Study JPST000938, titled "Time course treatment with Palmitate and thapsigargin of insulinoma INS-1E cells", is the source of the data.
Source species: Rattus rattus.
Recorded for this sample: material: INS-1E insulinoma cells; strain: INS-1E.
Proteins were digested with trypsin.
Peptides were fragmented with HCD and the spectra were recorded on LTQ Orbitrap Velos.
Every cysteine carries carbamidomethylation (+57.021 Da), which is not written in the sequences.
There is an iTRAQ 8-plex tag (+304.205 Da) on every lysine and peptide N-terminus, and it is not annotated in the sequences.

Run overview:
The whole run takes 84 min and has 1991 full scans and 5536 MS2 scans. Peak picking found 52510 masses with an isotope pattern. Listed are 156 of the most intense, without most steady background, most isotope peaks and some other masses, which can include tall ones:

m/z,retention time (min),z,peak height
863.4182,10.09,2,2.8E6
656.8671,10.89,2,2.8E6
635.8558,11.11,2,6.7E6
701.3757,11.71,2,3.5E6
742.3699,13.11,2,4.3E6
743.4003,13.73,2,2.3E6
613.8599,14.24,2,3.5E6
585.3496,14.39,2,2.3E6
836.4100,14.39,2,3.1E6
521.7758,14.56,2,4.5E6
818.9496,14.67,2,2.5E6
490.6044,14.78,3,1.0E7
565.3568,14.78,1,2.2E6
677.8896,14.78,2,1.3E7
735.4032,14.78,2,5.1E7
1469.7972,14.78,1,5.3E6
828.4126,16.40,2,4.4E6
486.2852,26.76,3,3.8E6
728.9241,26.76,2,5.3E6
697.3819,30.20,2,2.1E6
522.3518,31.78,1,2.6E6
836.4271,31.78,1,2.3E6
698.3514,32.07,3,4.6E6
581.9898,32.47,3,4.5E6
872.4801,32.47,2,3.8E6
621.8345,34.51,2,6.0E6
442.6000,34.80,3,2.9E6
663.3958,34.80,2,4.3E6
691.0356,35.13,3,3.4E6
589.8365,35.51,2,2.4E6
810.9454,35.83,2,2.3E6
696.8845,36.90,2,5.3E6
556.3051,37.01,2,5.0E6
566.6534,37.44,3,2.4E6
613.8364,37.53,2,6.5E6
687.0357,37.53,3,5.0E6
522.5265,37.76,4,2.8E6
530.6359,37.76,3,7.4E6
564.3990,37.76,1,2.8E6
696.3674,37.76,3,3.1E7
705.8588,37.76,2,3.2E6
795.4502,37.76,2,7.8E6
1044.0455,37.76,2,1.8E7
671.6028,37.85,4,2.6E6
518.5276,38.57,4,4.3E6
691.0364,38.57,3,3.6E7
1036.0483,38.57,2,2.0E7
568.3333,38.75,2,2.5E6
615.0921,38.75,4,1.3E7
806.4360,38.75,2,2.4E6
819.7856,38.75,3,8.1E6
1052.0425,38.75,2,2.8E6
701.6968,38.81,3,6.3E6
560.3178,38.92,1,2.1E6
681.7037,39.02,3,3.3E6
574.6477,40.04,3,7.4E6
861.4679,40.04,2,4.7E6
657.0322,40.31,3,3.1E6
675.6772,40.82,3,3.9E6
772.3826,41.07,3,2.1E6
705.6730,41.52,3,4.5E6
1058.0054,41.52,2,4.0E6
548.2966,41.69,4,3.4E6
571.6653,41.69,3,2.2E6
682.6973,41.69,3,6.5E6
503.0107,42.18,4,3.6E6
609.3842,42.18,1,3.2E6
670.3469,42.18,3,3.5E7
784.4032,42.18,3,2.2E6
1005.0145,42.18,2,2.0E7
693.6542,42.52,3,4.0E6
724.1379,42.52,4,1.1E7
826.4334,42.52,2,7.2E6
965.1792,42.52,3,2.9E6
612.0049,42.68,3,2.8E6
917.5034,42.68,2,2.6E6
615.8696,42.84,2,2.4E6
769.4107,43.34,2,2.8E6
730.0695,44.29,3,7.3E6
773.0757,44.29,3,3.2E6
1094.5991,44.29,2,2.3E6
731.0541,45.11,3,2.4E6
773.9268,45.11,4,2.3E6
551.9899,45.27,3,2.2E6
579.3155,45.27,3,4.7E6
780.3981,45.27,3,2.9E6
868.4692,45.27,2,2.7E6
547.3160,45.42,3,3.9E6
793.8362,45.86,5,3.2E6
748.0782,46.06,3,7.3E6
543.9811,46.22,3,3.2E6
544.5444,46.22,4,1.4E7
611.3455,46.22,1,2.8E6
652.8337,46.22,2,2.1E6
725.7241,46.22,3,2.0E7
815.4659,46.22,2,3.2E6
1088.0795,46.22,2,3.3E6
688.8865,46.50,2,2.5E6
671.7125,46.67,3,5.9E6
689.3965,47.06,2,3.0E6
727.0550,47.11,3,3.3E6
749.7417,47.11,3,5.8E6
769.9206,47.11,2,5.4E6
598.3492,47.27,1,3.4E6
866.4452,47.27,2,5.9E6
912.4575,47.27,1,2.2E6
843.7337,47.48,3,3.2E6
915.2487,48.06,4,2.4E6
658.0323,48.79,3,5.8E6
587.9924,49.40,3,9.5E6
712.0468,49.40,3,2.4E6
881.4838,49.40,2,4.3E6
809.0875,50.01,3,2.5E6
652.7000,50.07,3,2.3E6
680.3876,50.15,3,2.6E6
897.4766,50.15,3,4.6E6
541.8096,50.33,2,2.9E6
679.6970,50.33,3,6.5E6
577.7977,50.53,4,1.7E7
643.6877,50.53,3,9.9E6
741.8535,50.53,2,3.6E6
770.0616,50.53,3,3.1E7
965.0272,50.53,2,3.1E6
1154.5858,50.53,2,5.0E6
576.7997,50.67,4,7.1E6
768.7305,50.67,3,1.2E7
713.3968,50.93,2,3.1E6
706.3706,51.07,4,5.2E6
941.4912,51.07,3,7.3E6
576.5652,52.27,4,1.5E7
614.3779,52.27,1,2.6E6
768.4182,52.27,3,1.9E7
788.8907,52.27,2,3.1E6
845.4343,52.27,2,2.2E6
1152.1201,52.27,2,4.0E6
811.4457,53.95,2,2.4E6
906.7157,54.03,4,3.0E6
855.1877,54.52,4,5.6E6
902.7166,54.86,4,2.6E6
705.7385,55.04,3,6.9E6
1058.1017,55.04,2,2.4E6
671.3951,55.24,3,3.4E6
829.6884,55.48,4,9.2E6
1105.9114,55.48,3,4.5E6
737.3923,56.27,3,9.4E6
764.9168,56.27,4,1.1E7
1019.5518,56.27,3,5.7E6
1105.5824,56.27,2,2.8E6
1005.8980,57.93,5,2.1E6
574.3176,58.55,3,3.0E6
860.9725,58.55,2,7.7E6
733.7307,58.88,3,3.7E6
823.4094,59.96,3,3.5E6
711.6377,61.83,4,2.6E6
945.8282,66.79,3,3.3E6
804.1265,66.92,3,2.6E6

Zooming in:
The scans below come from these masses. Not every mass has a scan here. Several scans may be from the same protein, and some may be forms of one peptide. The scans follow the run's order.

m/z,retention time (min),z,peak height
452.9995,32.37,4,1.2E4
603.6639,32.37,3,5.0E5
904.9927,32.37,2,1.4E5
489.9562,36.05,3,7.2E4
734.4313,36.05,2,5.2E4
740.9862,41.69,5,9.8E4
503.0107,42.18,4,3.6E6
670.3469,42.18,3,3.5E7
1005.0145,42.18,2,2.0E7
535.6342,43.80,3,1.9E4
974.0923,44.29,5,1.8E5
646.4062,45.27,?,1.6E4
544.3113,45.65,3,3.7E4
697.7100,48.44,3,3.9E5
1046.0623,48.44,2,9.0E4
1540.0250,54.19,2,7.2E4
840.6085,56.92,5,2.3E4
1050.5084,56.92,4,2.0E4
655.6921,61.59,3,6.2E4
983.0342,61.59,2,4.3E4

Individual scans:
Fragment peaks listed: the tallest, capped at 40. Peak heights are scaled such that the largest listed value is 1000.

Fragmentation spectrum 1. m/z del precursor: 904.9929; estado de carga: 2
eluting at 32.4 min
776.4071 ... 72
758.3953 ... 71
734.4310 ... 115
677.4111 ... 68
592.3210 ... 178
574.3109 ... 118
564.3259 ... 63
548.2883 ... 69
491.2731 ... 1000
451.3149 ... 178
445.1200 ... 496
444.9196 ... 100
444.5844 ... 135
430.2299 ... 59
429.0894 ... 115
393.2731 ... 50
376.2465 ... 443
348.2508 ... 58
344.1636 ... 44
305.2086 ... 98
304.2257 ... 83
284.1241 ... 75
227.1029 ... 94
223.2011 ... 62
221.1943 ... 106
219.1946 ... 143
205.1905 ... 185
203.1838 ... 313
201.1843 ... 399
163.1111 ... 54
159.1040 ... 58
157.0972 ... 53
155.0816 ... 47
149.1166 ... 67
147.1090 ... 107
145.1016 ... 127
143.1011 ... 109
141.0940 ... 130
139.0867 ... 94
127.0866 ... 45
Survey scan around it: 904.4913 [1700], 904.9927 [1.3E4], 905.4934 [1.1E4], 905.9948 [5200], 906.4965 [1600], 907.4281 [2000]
Peptide: ADTPSLGEGPEK (99%)
Peaks accounted for: 491.2731: b2, 376.2465: b1, 451.3149: y1, 592.3210: b3, 574.3109: b3-H2O, 734.4310: y4, 305.2086: tag ion, 227.1029: internal PE, 284.1241: internal EGP, 776.4071: b5, 758.3953: b5-H2O, 677.4111: y3, 564.3259: a3, 348.2508: a1, 155.0816: internal GP, 127.0866: internal GP-CO

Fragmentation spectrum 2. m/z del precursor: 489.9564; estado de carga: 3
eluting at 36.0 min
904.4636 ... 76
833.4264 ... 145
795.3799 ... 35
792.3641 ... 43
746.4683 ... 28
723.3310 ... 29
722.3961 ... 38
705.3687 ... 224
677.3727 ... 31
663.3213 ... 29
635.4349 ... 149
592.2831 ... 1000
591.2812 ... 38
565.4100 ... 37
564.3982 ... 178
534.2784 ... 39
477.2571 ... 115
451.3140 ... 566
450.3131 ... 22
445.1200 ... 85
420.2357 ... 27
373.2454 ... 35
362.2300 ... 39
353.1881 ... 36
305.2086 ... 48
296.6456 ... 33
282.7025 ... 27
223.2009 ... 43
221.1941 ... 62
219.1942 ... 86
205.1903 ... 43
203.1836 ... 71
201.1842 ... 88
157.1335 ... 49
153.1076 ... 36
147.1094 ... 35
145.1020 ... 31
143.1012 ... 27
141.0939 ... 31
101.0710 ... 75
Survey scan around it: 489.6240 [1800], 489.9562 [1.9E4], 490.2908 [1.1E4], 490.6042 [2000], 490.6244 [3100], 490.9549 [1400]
Peptide: GDDLQAIK (99%)
Peaks accounted for: 592.2831: b3, 451.3140: y1, 705.3687: b4, 564.3982: y2, 635.4349: y3, 833.4264: b5, 477.2571: b2, 904.4636: b6, 101.0710: imm Q, 305.2086: tag ion, 362.2300: b1, 565.4100: y2 iso1, 677.3727: a4, 746.4683: y4-NH3, 282.7025: y2++

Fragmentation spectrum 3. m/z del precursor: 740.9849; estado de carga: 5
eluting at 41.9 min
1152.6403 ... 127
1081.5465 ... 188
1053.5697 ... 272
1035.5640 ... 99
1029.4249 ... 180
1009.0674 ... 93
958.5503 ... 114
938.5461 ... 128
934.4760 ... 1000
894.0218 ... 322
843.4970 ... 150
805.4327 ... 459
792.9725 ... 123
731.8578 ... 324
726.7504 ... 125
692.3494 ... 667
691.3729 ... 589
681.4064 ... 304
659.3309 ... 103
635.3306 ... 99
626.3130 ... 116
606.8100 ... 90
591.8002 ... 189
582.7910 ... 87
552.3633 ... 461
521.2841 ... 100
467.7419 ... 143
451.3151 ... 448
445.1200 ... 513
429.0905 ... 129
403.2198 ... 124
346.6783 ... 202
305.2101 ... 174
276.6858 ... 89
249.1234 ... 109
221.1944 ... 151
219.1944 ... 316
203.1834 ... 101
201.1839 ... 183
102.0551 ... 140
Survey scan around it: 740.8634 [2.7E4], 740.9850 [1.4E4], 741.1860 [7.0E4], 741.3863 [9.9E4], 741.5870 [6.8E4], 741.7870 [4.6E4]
Peptide: SENGLEFTSSGSANTETTKVNGSLETK (90%)
Peaks accounted for: 934.4760: b6, 692.3494: b4, 552.3633: y2, 805.4327: b5, 451.3151: y1, 681.4064: y3, 1081.5465: b7, 305.2101: tag ion, 102.0551: imm E, 938.5461: y6, 249.1234: internal FT, 521.2841: b2, 635.3306: b3, 1035.5640: y7-NH3, 276.6858: y2++

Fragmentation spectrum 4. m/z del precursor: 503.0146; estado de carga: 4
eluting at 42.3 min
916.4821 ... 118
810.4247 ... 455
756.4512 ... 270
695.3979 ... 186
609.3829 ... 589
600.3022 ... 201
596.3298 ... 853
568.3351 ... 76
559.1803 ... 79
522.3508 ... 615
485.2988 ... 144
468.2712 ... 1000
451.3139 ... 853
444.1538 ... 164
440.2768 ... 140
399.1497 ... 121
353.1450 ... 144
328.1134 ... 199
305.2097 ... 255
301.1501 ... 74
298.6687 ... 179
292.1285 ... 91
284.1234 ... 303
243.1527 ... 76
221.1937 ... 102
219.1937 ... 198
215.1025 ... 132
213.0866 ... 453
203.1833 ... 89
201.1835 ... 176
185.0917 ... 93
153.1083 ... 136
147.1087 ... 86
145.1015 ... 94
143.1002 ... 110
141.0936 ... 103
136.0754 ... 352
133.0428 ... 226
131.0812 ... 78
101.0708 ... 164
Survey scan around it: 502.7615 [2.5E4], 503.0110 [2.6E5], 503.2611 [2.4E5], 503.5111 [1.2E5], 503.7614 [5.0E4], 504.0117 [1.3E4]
Peptide: YQVDPDACFSAK (90%)
Peaks accounted for: 468.2712: b1, 596.3298: b2, 451.3139: y1, 522.3508: y2, 609.3829: y3, 810.4247: b4, 213.0866: internal DP, 136.0754: imm Y, 284.1234: internal PDA, 756.4512: y4, 305.2097: tag ion, 133.0428: imm C(cam), 600.3022: y8++, 328.1134: internal DPD, 695.3979: b3, 101.0708: imm Q, 444.1538: internal PDAC, 440.2768: a1, 215.1025: internal VD, 399.1497: internal DPDA, 916.4821: y5, 185.0917: internal DP-CO, 568.3351: a2

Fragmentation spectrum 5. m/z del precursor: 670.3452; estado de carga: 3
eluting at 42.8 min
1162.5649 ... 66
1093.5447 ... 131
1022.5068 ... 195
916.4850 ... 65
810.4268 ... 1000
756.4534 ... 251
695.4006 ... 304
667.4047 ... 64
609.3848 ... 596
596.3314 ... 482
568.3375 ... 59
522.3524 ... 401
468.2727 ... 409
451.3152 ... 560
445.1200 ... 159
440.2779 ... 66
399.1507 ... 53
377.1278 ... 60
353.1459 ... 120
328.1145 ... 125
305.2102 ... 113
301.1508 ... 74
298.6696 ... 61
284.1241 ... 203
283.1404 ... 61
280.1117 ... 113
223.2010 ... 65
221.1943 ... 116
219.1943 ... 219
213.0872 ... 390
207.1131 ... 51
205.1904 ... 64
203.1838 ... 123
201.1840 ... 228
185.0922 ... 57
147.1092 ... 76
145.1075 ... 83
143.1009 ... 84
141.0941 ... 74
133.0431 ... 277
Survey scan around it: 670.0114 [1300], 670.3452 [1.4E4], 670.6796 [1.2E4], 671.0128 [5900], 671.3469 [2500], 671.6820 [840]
The same neutral mass as scan 4, at another charge. Recurring here: scan 4's b2, b3, b4, y1, y2, y3, y4 and y5.
Peptide: YQVDPDACFSAK (99%)
Peaks accounted for: 810.4268: b4, 609.3848: y3, 451.3152: y1, 596.3314: b2, 468.2727: b1, 522.3524: y2, 213.0872: internal DP, 695.4006: b3, 133.0431: imm C(cam), 756.4534: y4, 284.1241: internal PDA, 1022.5068: b6, 1093.5447: b7, 328.1145: internal DPD, 305.2102: tag ion, 440.2779: a1, 916.4850: y5, 667.4047: a3, 568.3375: a2, 185.0922: internal DP-CO, 399.1507: internal DPDA

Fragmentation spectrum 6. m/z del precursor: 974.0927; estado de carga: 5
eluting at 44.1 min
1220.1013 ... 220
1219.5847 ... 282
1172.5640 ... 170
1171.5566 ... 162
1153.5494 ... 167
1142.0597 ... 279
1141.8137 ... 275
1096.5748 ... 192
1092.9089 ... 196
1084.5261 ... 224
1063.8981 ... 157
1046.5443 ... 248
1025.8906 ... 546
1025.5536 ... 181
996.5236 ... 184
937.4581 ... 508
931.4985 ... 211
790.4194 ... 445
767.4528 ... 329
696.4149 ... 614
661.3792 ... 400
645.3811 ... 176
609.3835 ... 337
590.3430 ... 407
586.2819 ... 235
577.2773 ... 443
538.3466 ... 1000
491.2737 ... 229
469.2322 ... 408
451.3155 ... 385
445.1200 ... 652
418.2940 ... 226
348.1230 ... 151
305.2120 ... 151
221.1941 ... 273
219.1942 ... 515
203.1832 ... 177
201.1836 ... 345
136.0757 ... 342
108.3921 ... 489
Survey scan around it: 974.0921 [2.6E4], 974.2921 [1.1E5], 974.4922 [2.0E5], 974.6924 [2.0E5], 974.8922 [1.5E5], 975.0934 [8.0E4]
Peptide: no peptide assigned

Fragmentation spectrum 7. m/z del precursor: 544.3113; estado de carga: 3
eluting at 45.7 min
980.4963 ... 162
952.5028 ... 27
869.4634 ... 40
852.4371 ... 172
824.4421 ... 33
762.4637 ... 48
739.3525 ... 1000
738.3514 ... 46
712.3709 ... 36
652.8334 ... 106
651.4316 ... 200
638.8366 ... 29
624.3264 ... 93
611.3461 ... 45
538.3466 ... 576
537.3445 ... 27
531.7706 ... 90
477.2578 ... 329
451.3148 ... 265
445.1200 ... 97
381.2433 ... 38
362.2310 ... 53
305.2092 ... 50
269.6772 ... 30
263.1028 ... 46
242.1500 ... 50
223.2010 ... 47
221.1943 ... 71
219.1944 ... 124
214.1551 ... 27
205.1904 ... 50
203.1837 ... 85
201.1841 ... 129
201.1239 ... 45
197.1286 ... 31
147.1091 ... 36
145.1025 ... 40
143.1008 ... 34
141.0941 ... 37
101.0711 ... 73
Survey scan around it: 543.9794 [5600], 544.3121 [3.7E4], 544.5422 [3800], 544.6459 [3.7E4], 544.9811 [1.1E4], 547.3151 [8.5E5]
Peptide: GDFDLQISK (99%)
Peaks accounted for: 739.3525: b4, 538.3466: y2, 477.2578: b2, 451.3148: y1, 651.4316: y3, 852.4371: b5, 980.4963: b6, 624.3264: b3, 101.0711: imm Q, 362.2310: b1, 305.2092: tag ion, 242.1500: internal LQ, 762.4637: y4-NH3, 263.1028: internal DF, 201.1239: internal IS, 381.2433: y4-H2O++, 824.4421: a5, 269.6772: y2++, 214.1551: internal LQ-CO, 952.5028: a6

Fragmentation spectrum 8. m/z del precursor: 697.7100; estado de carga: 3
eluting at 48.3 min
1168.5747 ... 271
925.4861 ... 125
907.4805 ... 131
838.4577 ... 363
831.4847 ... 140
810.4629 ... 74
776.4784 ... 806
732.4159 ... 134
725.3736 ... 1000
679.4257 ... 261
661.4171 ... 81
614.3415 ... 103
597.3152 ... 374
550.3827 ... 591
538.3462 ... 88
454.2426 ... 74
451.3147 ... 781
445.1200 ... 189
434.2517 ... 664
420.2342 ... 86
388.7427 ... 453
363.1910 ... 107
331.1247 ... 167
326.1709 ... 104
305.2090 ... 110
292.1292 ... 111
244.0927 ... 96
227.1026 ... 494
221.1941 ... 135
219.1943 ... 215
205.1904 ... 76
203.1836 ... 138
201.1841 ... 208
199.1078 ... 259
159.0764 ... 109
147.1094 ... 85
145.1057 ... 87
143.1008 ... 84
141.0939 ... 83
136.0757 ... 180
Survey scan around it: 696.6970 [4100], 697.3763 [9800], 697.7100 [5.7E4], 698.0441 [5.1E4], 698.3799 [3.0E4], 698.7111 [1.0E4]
Peptide: EYQISAGDFPEVK (99%)
Peaks accounted for: 725.3736: b3, 776.4784: y4, 451.3147: y1, 434.2517: b1, 550.3827: y2, 227.1026: internal PE, 388.7427: y4++, 597.3152: b2, 838.4577: b4, 1168.5747: b8, 679.4257: y3, 199.1078: internal PE-CO, 136.0757: imm Y, 331.1247: internal SAGD, 907.4805: b5-H2O, 925.4861: b5, 292.1292: internal YQ, 305.2090: tag ion, 159.0764: internal SA, 326.1709: internal PEV, 244.0927: internal AGD, 661.4171: y3-H2O, 810.4629: a4

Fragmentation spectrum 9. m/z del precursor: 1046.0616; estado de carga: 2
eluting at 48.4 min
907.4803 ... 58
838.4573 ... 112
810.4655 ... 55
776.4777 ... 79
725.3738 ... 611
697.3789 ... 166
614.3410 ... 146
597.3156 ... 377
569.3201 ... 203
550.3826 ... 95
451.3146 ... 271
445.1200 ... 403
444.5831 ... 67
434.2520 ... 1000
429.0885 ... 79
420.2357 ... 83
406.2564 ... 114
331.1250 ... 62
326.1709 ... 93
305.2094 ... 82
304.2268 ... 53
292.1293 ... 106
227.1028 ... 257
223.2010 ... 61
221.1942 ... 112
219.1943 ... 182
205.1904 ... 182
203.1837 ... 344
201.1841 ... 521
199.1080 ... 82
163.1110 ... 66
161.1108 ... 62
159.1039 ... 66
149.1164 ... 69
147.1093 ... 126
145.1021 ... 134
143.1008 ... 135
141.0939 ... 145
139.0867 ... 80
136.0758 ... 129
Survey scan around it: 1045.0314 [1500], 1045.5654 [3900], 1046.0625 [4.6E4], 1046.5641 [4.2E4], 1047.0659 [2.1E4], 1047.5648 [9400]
Same neutral mass as scan 8, in a different charge state and at about the same time. Recurring here: that scan's b1, b2, b3, b4, y1, y2 and y4.
Peptide: EYQISAGDFPEVK (99%)
Peaks accounted for: 434.2520: b1, 725.3738: b3, 597.3156: b2, 451.3146: y1, 227.1028: internal PE, 569.3201: a2, 697.3789: a3, 136.0758: imm Y, 406.2564: a1, 838.4573: b4, 292.1293: internal YQ, 550.3826: y2, 326.1709: internal PEV, 305.2094: tag ion, 199.1080: internal PE-CO, 776.4777: y4, 331.1250: internal SAGD, 907.4803: b5-H2O, 810.4655: a4

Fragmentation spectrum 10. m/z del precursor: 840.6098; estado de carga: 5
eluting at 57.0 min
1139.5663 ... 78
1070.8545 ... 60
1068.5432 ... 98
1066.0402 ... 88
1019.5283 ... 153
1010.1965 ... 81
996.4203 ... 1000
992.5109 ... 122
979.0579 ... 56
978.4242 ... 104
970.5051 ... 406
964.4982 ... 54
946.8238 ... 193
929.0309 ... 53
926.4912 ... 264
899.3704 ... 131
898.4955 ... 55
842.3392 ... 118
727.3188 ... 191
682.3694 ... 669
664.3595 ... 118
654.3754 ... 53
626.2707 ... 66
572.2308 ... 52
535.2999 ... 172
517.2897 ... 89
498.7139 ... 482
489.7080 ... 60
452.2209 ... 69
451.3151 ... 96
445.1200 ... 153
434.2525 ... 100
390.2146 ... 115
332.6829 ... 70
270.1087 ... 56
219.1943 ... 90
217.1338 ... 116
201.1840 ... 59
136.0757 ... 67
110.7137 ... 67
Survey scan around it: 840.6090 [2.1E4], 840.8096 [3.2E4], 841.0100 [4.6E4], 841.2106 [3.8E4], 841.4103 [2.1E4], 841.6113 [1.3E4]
Peptide: ETFPFPTTLDIDKLHESEEAFM[Oxidation]PGDTCQYR (90%)
Peaks accounted for: 996.4203: y8, 682.3694: b3, 498.7139: y8++, 970.5051: b20+++, 926.4912: b5, 946.8238: b19+++, 727.3188: y5, 535.2999: b2, 1019.5283: b21+++, 899.3704: y7, 842.3392: y6, 664.3595: b3-H2O, 434.2525: b1, 1068.5432: b22+++, 517.2897: b2-H2O, 136.0757: imm Y, 626.2707: y4, 489.7080: y8-H2O++, 270.1087: internal PGD, 898.4955: a5, 654.3754: a3, 572.2308: y9++

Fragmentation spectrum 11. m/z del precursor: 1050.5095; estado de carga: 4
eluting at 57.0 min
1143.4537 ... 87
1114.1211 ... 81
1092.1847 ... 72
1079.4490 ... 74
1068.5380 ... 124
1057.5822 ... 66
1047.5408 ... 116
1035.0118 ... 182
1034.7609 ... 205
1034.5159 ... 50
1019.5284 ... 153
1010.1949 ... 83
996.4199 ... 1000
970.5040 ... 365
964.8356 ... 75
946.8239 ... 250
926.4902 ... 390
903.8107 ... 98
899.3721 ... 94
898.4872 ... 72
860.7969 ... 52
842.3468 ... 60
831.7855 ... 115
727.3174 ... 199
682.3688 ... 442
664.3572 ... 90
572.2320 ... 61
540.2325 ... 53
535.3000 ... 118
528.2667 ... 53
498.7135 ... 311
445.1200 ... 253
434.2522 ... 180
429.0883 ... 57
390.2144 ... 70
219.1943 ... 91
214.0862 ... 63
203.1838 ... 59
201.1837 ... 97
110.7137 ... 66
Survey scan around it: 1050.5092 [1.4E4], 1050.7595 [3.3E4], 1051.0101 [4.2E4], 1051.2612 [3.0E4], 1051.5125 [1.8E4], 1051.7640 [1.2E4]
The same neutral mass as scan 10, at another charge and at about the same time. Shared peaks include that scan's b21+++, b22+++, y5, y6, y7, y8, y8++ and y9++.
Peptide: ETFPFPTTLDIDKLHESEEAFM[Oxidation]PGDTCQYR (99%)
Peaks accounted for: 996.4199: y8, 682.3688: b3, 926.4902: b5, 970.5040: b20+++, 498.7135: y8++, 946.8239: b19+++, 1034.7609: precursor-CH4SO++++ iso1, 727.3174: y5, 1035.0118: precursor-CH4SO++++ iso2, 434.2522: b1, 1019.5284: b21+++, 1068.5380: b22+++, 535.3000: b2, 831.7855: b16+++, 903.8107: b18+++, 899.3721: y7, 664.3572: b3-H2O, 1143.4537: y9, 1114.1211: b14++, 1079.4490: y9-CH4SO, 898.4872: a5, 1057.5822: b13++, 572.2320: y9++, 842.3468: y6, 528.2667: internal PTTLD, 540.2325: y9-CH4SO++, 860.7969: b17+++, 1034.5159: precursor-CH4SO++++

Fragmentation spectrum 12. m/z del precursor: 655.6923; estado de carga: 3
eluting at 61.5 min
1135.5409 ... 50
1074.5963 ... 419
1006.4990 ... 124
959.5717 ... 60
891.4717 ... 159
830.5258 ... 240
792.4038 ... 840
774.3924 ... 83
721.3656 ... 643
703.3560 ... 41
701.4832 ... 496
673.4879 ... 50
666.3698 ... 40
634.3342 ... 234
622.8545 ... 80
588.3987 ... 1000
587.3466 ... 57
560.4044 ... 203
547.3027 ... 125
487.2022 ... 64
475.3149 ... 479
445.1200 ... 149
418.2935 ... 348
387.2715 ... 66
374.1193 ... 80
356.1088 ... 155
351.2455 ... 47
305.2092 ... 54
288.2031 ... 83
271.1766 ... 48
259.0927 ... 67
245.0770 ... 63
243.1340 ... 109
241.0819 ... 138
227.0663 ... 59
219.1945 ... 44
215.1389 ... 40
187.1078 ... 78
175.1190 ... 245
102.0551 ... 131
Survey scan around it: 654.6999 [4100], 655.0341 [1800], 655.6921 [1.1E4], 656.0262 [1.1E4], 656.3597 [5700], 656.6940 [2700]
Peptide: LGLIEEDVASSCVLR (99%)
Peaks accounted for: 588.3987: b3, 792.4038: y7, 721.3656: y6, 701.4832: b4, 475.3149: b2, 1074.5963: b7, 418.2935: b1, 175.1190: y1, 830.5258: b5, 634.3342: y5, 560.4044: a3, 891.4717: y8, 356.1088: internal EED-H2O, 241.0819: internal EE-H2O, 102.0551: imm E, 547.3027: y4, 1006.4990: y9, 243.1340: internal IE, 774.3924: y14++, 288.2031: y2, 374.1193: internal EED, 259.0927: internal EE, 387.2715: y3, 487.2022: internal IEED, 245.0770: internal ED, 959.5717: b6, 227.0663: internal ED-H2O, 305.2092: tag ion, 1135.5409: y10, 673.4879: a4, 271.1766: y2-NH3, 703.3560: y6-H2O, 215.1389: internal IE-CO

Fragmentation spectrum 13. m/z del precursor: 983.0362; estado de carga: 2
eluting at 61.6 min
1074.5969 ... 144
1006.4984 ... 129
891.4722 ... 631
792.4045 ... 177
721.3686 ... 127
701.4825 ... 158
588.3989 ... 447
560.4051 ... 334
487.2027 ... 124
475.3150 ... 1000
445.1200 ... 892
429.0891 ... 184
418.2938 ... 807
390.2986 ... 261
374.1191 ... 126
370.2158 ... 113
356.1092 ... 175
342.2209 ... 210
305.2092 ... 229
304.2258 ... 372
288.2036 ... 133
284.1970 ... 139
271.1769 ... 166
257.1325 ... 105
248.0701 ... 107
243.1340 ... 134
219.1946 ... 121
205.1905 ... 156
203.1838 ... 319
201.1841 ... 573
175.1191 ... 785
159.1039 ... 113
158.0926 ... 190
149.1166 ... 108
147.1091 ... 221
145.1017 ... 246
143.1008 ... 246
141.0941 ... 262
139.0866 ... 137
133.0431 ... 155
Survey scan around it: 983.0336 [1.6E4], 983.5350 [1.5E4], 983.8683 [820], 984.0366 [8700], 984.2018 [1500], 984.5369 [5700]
The same neutral mass as scan 12, in a different charge state and at about the same time. Recurring here: that scan's b4, b7, y1, y2, y6, y7, y8 and y9.
Peptide: LGLIEEDVASSCVLR (99%)
Peaks accounted for: 475.3150: b2, 418.2938: b1, 175.1191: y1, 891.4722: y8, 588.3989: b3, 560.4051: a3, 390.2986: a1, 305.2092: tag ion, 158.0926: y1-NH3, 792.4045: y7, 356.1092: internal EED-H2O, 271.1769: y2-NH3, 701.4825: b4, 133.0431: imm C(cam), 1074.5969: b7, 284.1970: internal GLI, 243.1340: internal IE, 288.2036: y2, 1006.4984: y9, 721.3686: y6, 374.1191: internal EED, 487.2027: internal IEED, 248.0701: internal SC

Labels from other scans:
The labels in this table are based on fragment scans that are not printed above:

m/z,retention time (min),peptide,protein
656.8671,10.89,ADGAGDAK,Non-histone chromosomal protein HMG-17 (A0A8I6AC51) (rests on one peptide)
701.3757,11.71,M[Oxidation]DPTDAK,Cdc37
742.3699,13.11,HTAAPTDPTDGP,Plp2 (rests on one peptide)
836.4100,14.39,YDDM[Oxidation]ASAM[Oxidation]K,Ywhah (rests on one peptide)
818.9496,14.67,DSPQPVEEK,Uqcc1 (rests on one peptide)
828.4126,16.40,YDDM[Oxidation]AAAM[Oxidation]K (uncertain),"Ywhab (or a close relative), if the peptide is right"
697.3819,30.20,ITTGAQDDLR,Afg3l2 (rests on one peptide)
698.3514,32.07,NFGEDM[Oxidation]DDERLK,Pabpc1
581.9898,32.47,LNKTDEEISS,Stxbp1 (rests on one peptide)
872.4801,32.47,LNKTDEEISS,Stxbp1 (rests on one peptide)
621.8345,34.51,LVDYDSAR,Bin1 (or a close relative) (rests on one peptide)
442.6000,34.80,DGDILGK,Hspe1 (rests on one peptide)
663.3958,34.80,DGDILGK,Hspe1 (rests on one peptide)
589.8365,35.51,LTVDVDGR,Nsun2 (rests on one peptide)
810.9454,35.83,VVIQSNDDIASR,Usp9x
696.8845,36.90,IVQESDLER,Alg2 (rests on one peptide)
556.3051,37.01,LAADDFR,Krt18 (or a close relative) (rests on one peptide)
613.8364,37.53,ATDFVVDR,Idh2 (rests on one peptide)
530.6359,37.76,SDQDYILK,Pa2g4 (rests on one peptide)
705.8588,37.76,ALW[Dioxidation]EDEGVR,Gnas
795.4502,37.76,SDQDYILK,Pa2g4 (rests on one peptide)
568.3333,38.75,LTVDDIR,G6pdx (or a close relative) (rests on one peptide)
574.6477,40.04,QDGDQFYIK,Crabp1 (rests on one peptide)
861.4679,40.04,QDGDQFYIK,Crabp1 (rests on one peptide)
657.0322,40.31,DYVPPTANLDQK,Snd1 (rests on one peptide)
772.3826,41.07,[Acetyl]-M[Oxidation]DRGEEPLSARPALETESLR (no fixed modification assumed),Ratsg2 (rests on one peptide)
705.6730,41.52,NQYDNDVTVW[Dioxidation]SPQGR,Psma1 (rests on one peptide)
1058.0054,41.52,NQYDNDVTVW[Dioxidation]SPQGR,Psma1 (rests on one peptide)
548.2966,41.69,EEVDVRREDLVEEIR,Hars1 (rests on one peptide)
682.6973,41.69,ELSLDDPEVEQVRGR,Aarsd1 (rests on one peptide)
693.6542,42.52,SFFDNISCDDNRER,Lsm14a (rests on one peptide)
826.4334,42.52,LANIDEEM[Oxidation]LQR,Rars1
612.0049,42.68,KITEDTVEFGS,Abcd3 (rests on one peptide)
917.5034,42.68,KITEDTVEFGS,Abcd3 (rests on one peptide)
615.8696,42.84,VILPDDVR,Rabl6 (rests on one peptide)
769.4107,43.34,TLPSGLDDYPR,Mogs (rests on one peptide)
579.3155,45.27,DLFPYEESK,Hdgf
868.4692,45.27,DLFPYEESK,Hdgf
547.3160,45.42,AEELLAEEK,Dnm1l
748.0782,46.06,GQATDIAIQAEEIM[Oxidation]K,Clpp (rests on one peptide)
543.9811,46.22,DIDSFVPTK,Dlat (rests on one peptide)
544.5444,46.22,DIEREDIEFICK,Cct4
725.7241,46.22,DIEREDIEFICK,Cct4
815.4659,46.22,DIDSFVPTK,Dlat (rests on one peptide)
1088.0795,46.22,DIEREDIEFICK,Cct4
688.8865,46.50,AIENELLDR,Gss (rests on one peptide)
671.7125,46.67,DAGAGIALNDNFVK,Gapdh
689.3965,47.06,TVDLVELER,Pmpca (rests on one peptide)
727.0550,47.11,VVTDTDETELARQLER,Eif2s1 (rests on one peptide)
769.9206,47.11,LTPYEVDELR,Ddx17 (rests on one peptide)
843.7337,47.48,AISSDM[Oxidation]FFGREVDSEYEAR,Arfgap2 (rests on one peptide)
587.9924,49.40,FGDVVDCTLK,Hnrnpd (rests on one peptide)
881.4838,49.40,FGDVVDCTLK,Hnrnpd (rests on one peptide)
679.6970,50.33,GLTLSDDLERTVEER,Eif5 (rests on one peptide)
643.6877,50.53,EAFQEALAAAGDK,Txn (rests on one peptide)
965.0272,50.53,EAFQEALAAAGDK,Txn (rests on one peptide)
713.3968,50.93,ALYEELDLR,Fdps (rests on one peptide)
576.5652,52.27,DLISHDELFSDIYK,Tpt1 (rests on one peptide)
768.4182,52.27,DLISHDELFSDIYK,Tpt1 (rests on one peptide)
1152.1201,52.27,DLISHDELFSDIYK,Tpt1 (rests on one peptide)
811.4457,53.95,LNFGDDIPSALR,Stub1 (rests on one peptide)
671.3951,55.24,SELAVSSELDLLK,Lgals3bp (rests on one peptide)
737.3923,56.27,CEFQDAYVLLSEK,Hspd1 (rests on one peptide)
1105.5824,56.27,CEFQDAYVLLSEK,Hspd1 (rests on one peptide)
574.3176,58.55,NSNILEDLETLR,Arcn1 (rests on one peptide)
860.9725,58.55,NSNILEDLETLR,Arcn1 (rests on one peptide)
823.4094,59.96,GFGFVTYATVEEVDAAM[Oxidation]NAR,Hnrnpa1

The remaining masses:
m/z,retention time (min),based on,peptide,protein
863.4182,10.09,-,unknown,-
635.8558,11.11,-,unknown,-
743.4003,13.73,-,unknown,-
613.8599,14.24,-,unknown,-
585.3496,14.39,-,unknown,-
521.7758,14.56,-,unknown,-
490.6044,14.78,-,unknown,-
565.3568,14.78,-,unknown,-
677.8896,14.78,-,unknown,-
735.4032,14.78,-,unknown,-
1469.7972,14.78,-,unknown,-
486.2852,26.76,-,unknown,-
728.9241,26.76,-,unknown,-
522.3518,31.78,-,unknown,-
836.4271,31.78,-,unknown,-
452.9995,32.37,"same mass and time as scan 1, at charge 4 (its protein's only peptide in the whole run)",ADTPSLGEGPEK,Stxbp2 (rests on one peptide)
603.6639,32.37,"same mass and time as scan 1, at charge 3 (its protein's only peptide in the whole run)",ADTPSLGEGPEK,Stxbp2 (rests on one peptide)
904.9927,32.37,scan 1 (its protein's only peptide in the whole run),ADTPSLGEGPEK,Stxbp2 (rests on one peptide)
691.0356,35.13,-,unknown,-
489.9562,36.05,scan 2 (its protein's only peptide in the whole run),GDDLQAIK,Hnrnpc (rests on one peptide)
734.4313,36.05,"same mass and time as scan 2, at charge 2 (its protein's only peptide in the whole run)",GDDLQAIK,Hnrnpc (rests on one peptide)
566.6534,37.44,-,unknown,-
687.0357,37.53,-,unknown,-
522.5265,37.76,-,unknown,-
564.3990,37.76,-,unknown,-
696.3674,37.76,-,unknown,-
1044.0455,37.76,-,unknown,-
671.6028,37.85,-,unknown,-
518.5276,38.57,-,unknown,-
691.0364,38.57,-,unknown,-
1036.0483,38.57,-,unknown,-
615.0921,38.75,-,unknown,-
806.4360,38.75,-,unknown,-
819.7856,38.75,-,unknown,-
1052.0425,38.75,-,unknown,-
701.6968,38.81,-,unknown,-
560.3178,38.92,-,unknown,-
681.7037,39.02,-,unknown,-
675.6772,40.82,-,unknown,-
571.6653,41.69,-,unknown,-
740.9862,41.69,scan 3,SENGLEFTSSGSANTETTKVNGSLETK,Vdac1
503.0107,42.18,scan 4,YQVDPDACFSAK,Vdac1
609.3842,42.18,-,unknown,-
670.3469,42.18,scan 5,YQVDPDACFSAK,Vdac1
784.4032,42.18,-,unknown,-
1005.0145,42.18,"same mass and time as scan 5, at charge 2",YQVDPDACFSAK,Vdac1
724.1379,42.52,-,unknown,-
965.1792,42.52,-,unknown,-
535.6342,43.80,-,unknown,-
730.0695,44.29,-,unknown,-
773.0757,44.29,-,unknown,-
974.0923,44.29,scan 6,unknown,-
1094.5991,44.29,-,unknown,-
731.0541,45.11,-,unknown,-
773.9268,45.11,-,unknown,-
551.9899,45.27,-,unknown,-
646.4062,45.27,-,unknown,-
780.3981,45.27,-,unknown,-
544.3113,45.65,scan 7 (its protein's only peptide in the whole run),GDFDLQISK,Haus3 (rests on one peptide)
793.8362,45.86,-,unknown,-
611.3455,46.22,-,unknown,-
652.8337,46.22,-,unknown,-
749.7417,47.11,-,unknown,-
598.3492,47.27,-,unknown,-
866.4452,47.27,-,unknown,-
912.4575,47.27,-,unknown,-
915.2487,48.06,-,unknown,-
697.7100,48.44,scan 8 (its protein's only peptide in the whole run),EYQISAGDFPEVK,a variant or close relative of Ehd3 (rests on one peptide)
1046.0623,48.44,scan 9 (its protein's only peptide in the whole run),EYQISAGDFPEVK,a variant or close relative of Ehd3 (rests on one peptide)
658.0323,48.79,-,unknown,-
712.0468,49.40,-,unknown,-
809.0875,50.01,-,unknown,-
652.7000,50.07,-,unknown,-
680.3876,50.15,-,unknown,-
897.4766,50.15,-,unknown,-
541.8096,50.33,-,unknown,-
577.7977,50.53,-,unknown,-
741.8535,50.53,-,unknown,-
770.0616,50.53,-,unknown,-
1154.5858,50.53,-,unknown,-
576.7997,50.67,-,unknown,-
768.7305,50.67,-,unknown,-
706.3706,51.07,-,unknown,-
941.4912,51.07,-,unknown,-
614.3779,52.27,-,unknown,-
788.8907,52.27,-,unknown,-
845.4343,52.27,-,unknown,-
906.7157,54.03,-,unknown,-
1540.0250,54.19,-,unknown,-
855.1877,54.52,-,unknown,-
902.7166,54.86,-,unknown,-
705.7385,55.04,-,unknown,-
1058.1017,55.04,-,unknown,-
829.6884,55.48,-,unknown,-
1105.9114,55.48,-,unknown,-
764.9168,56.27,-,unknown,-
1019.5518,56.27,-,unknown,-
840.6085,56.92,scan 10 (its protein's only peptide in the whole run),ETFPFPTTLDIDKLHESEEAFM[Oxidation]PGDTCQYR,C9h2orf88 (rests on one peptide)
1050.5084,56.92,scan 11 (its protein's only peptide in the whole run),ETFPFPTTLDIDKLHESEEAFM[Oxidation]PGDTCQYR,C9h2orf88 (rests on one peptide)
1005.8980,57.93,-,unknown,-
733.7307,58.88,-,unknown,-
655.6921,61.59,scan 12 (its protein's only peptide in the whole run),LGLIEEDVASSCVLR,Srrm2 (rests on one peptide)
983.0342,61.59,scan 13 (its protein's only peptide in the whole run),LGLIEEDVASSCVLR,Srrm2 (rests on one peptide)
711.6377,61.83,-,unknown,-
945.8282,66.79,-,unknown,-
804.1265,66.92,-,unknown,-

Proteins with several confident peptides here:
- Scans 3, 4 and 5: 2 peptides of Non-selective voltage-gated ion channel VDAC1 (Vdac1, Q9Z2L0, Rattus norvegicus). These scans cover residues 35-61 and 225-236 of its 283 residues.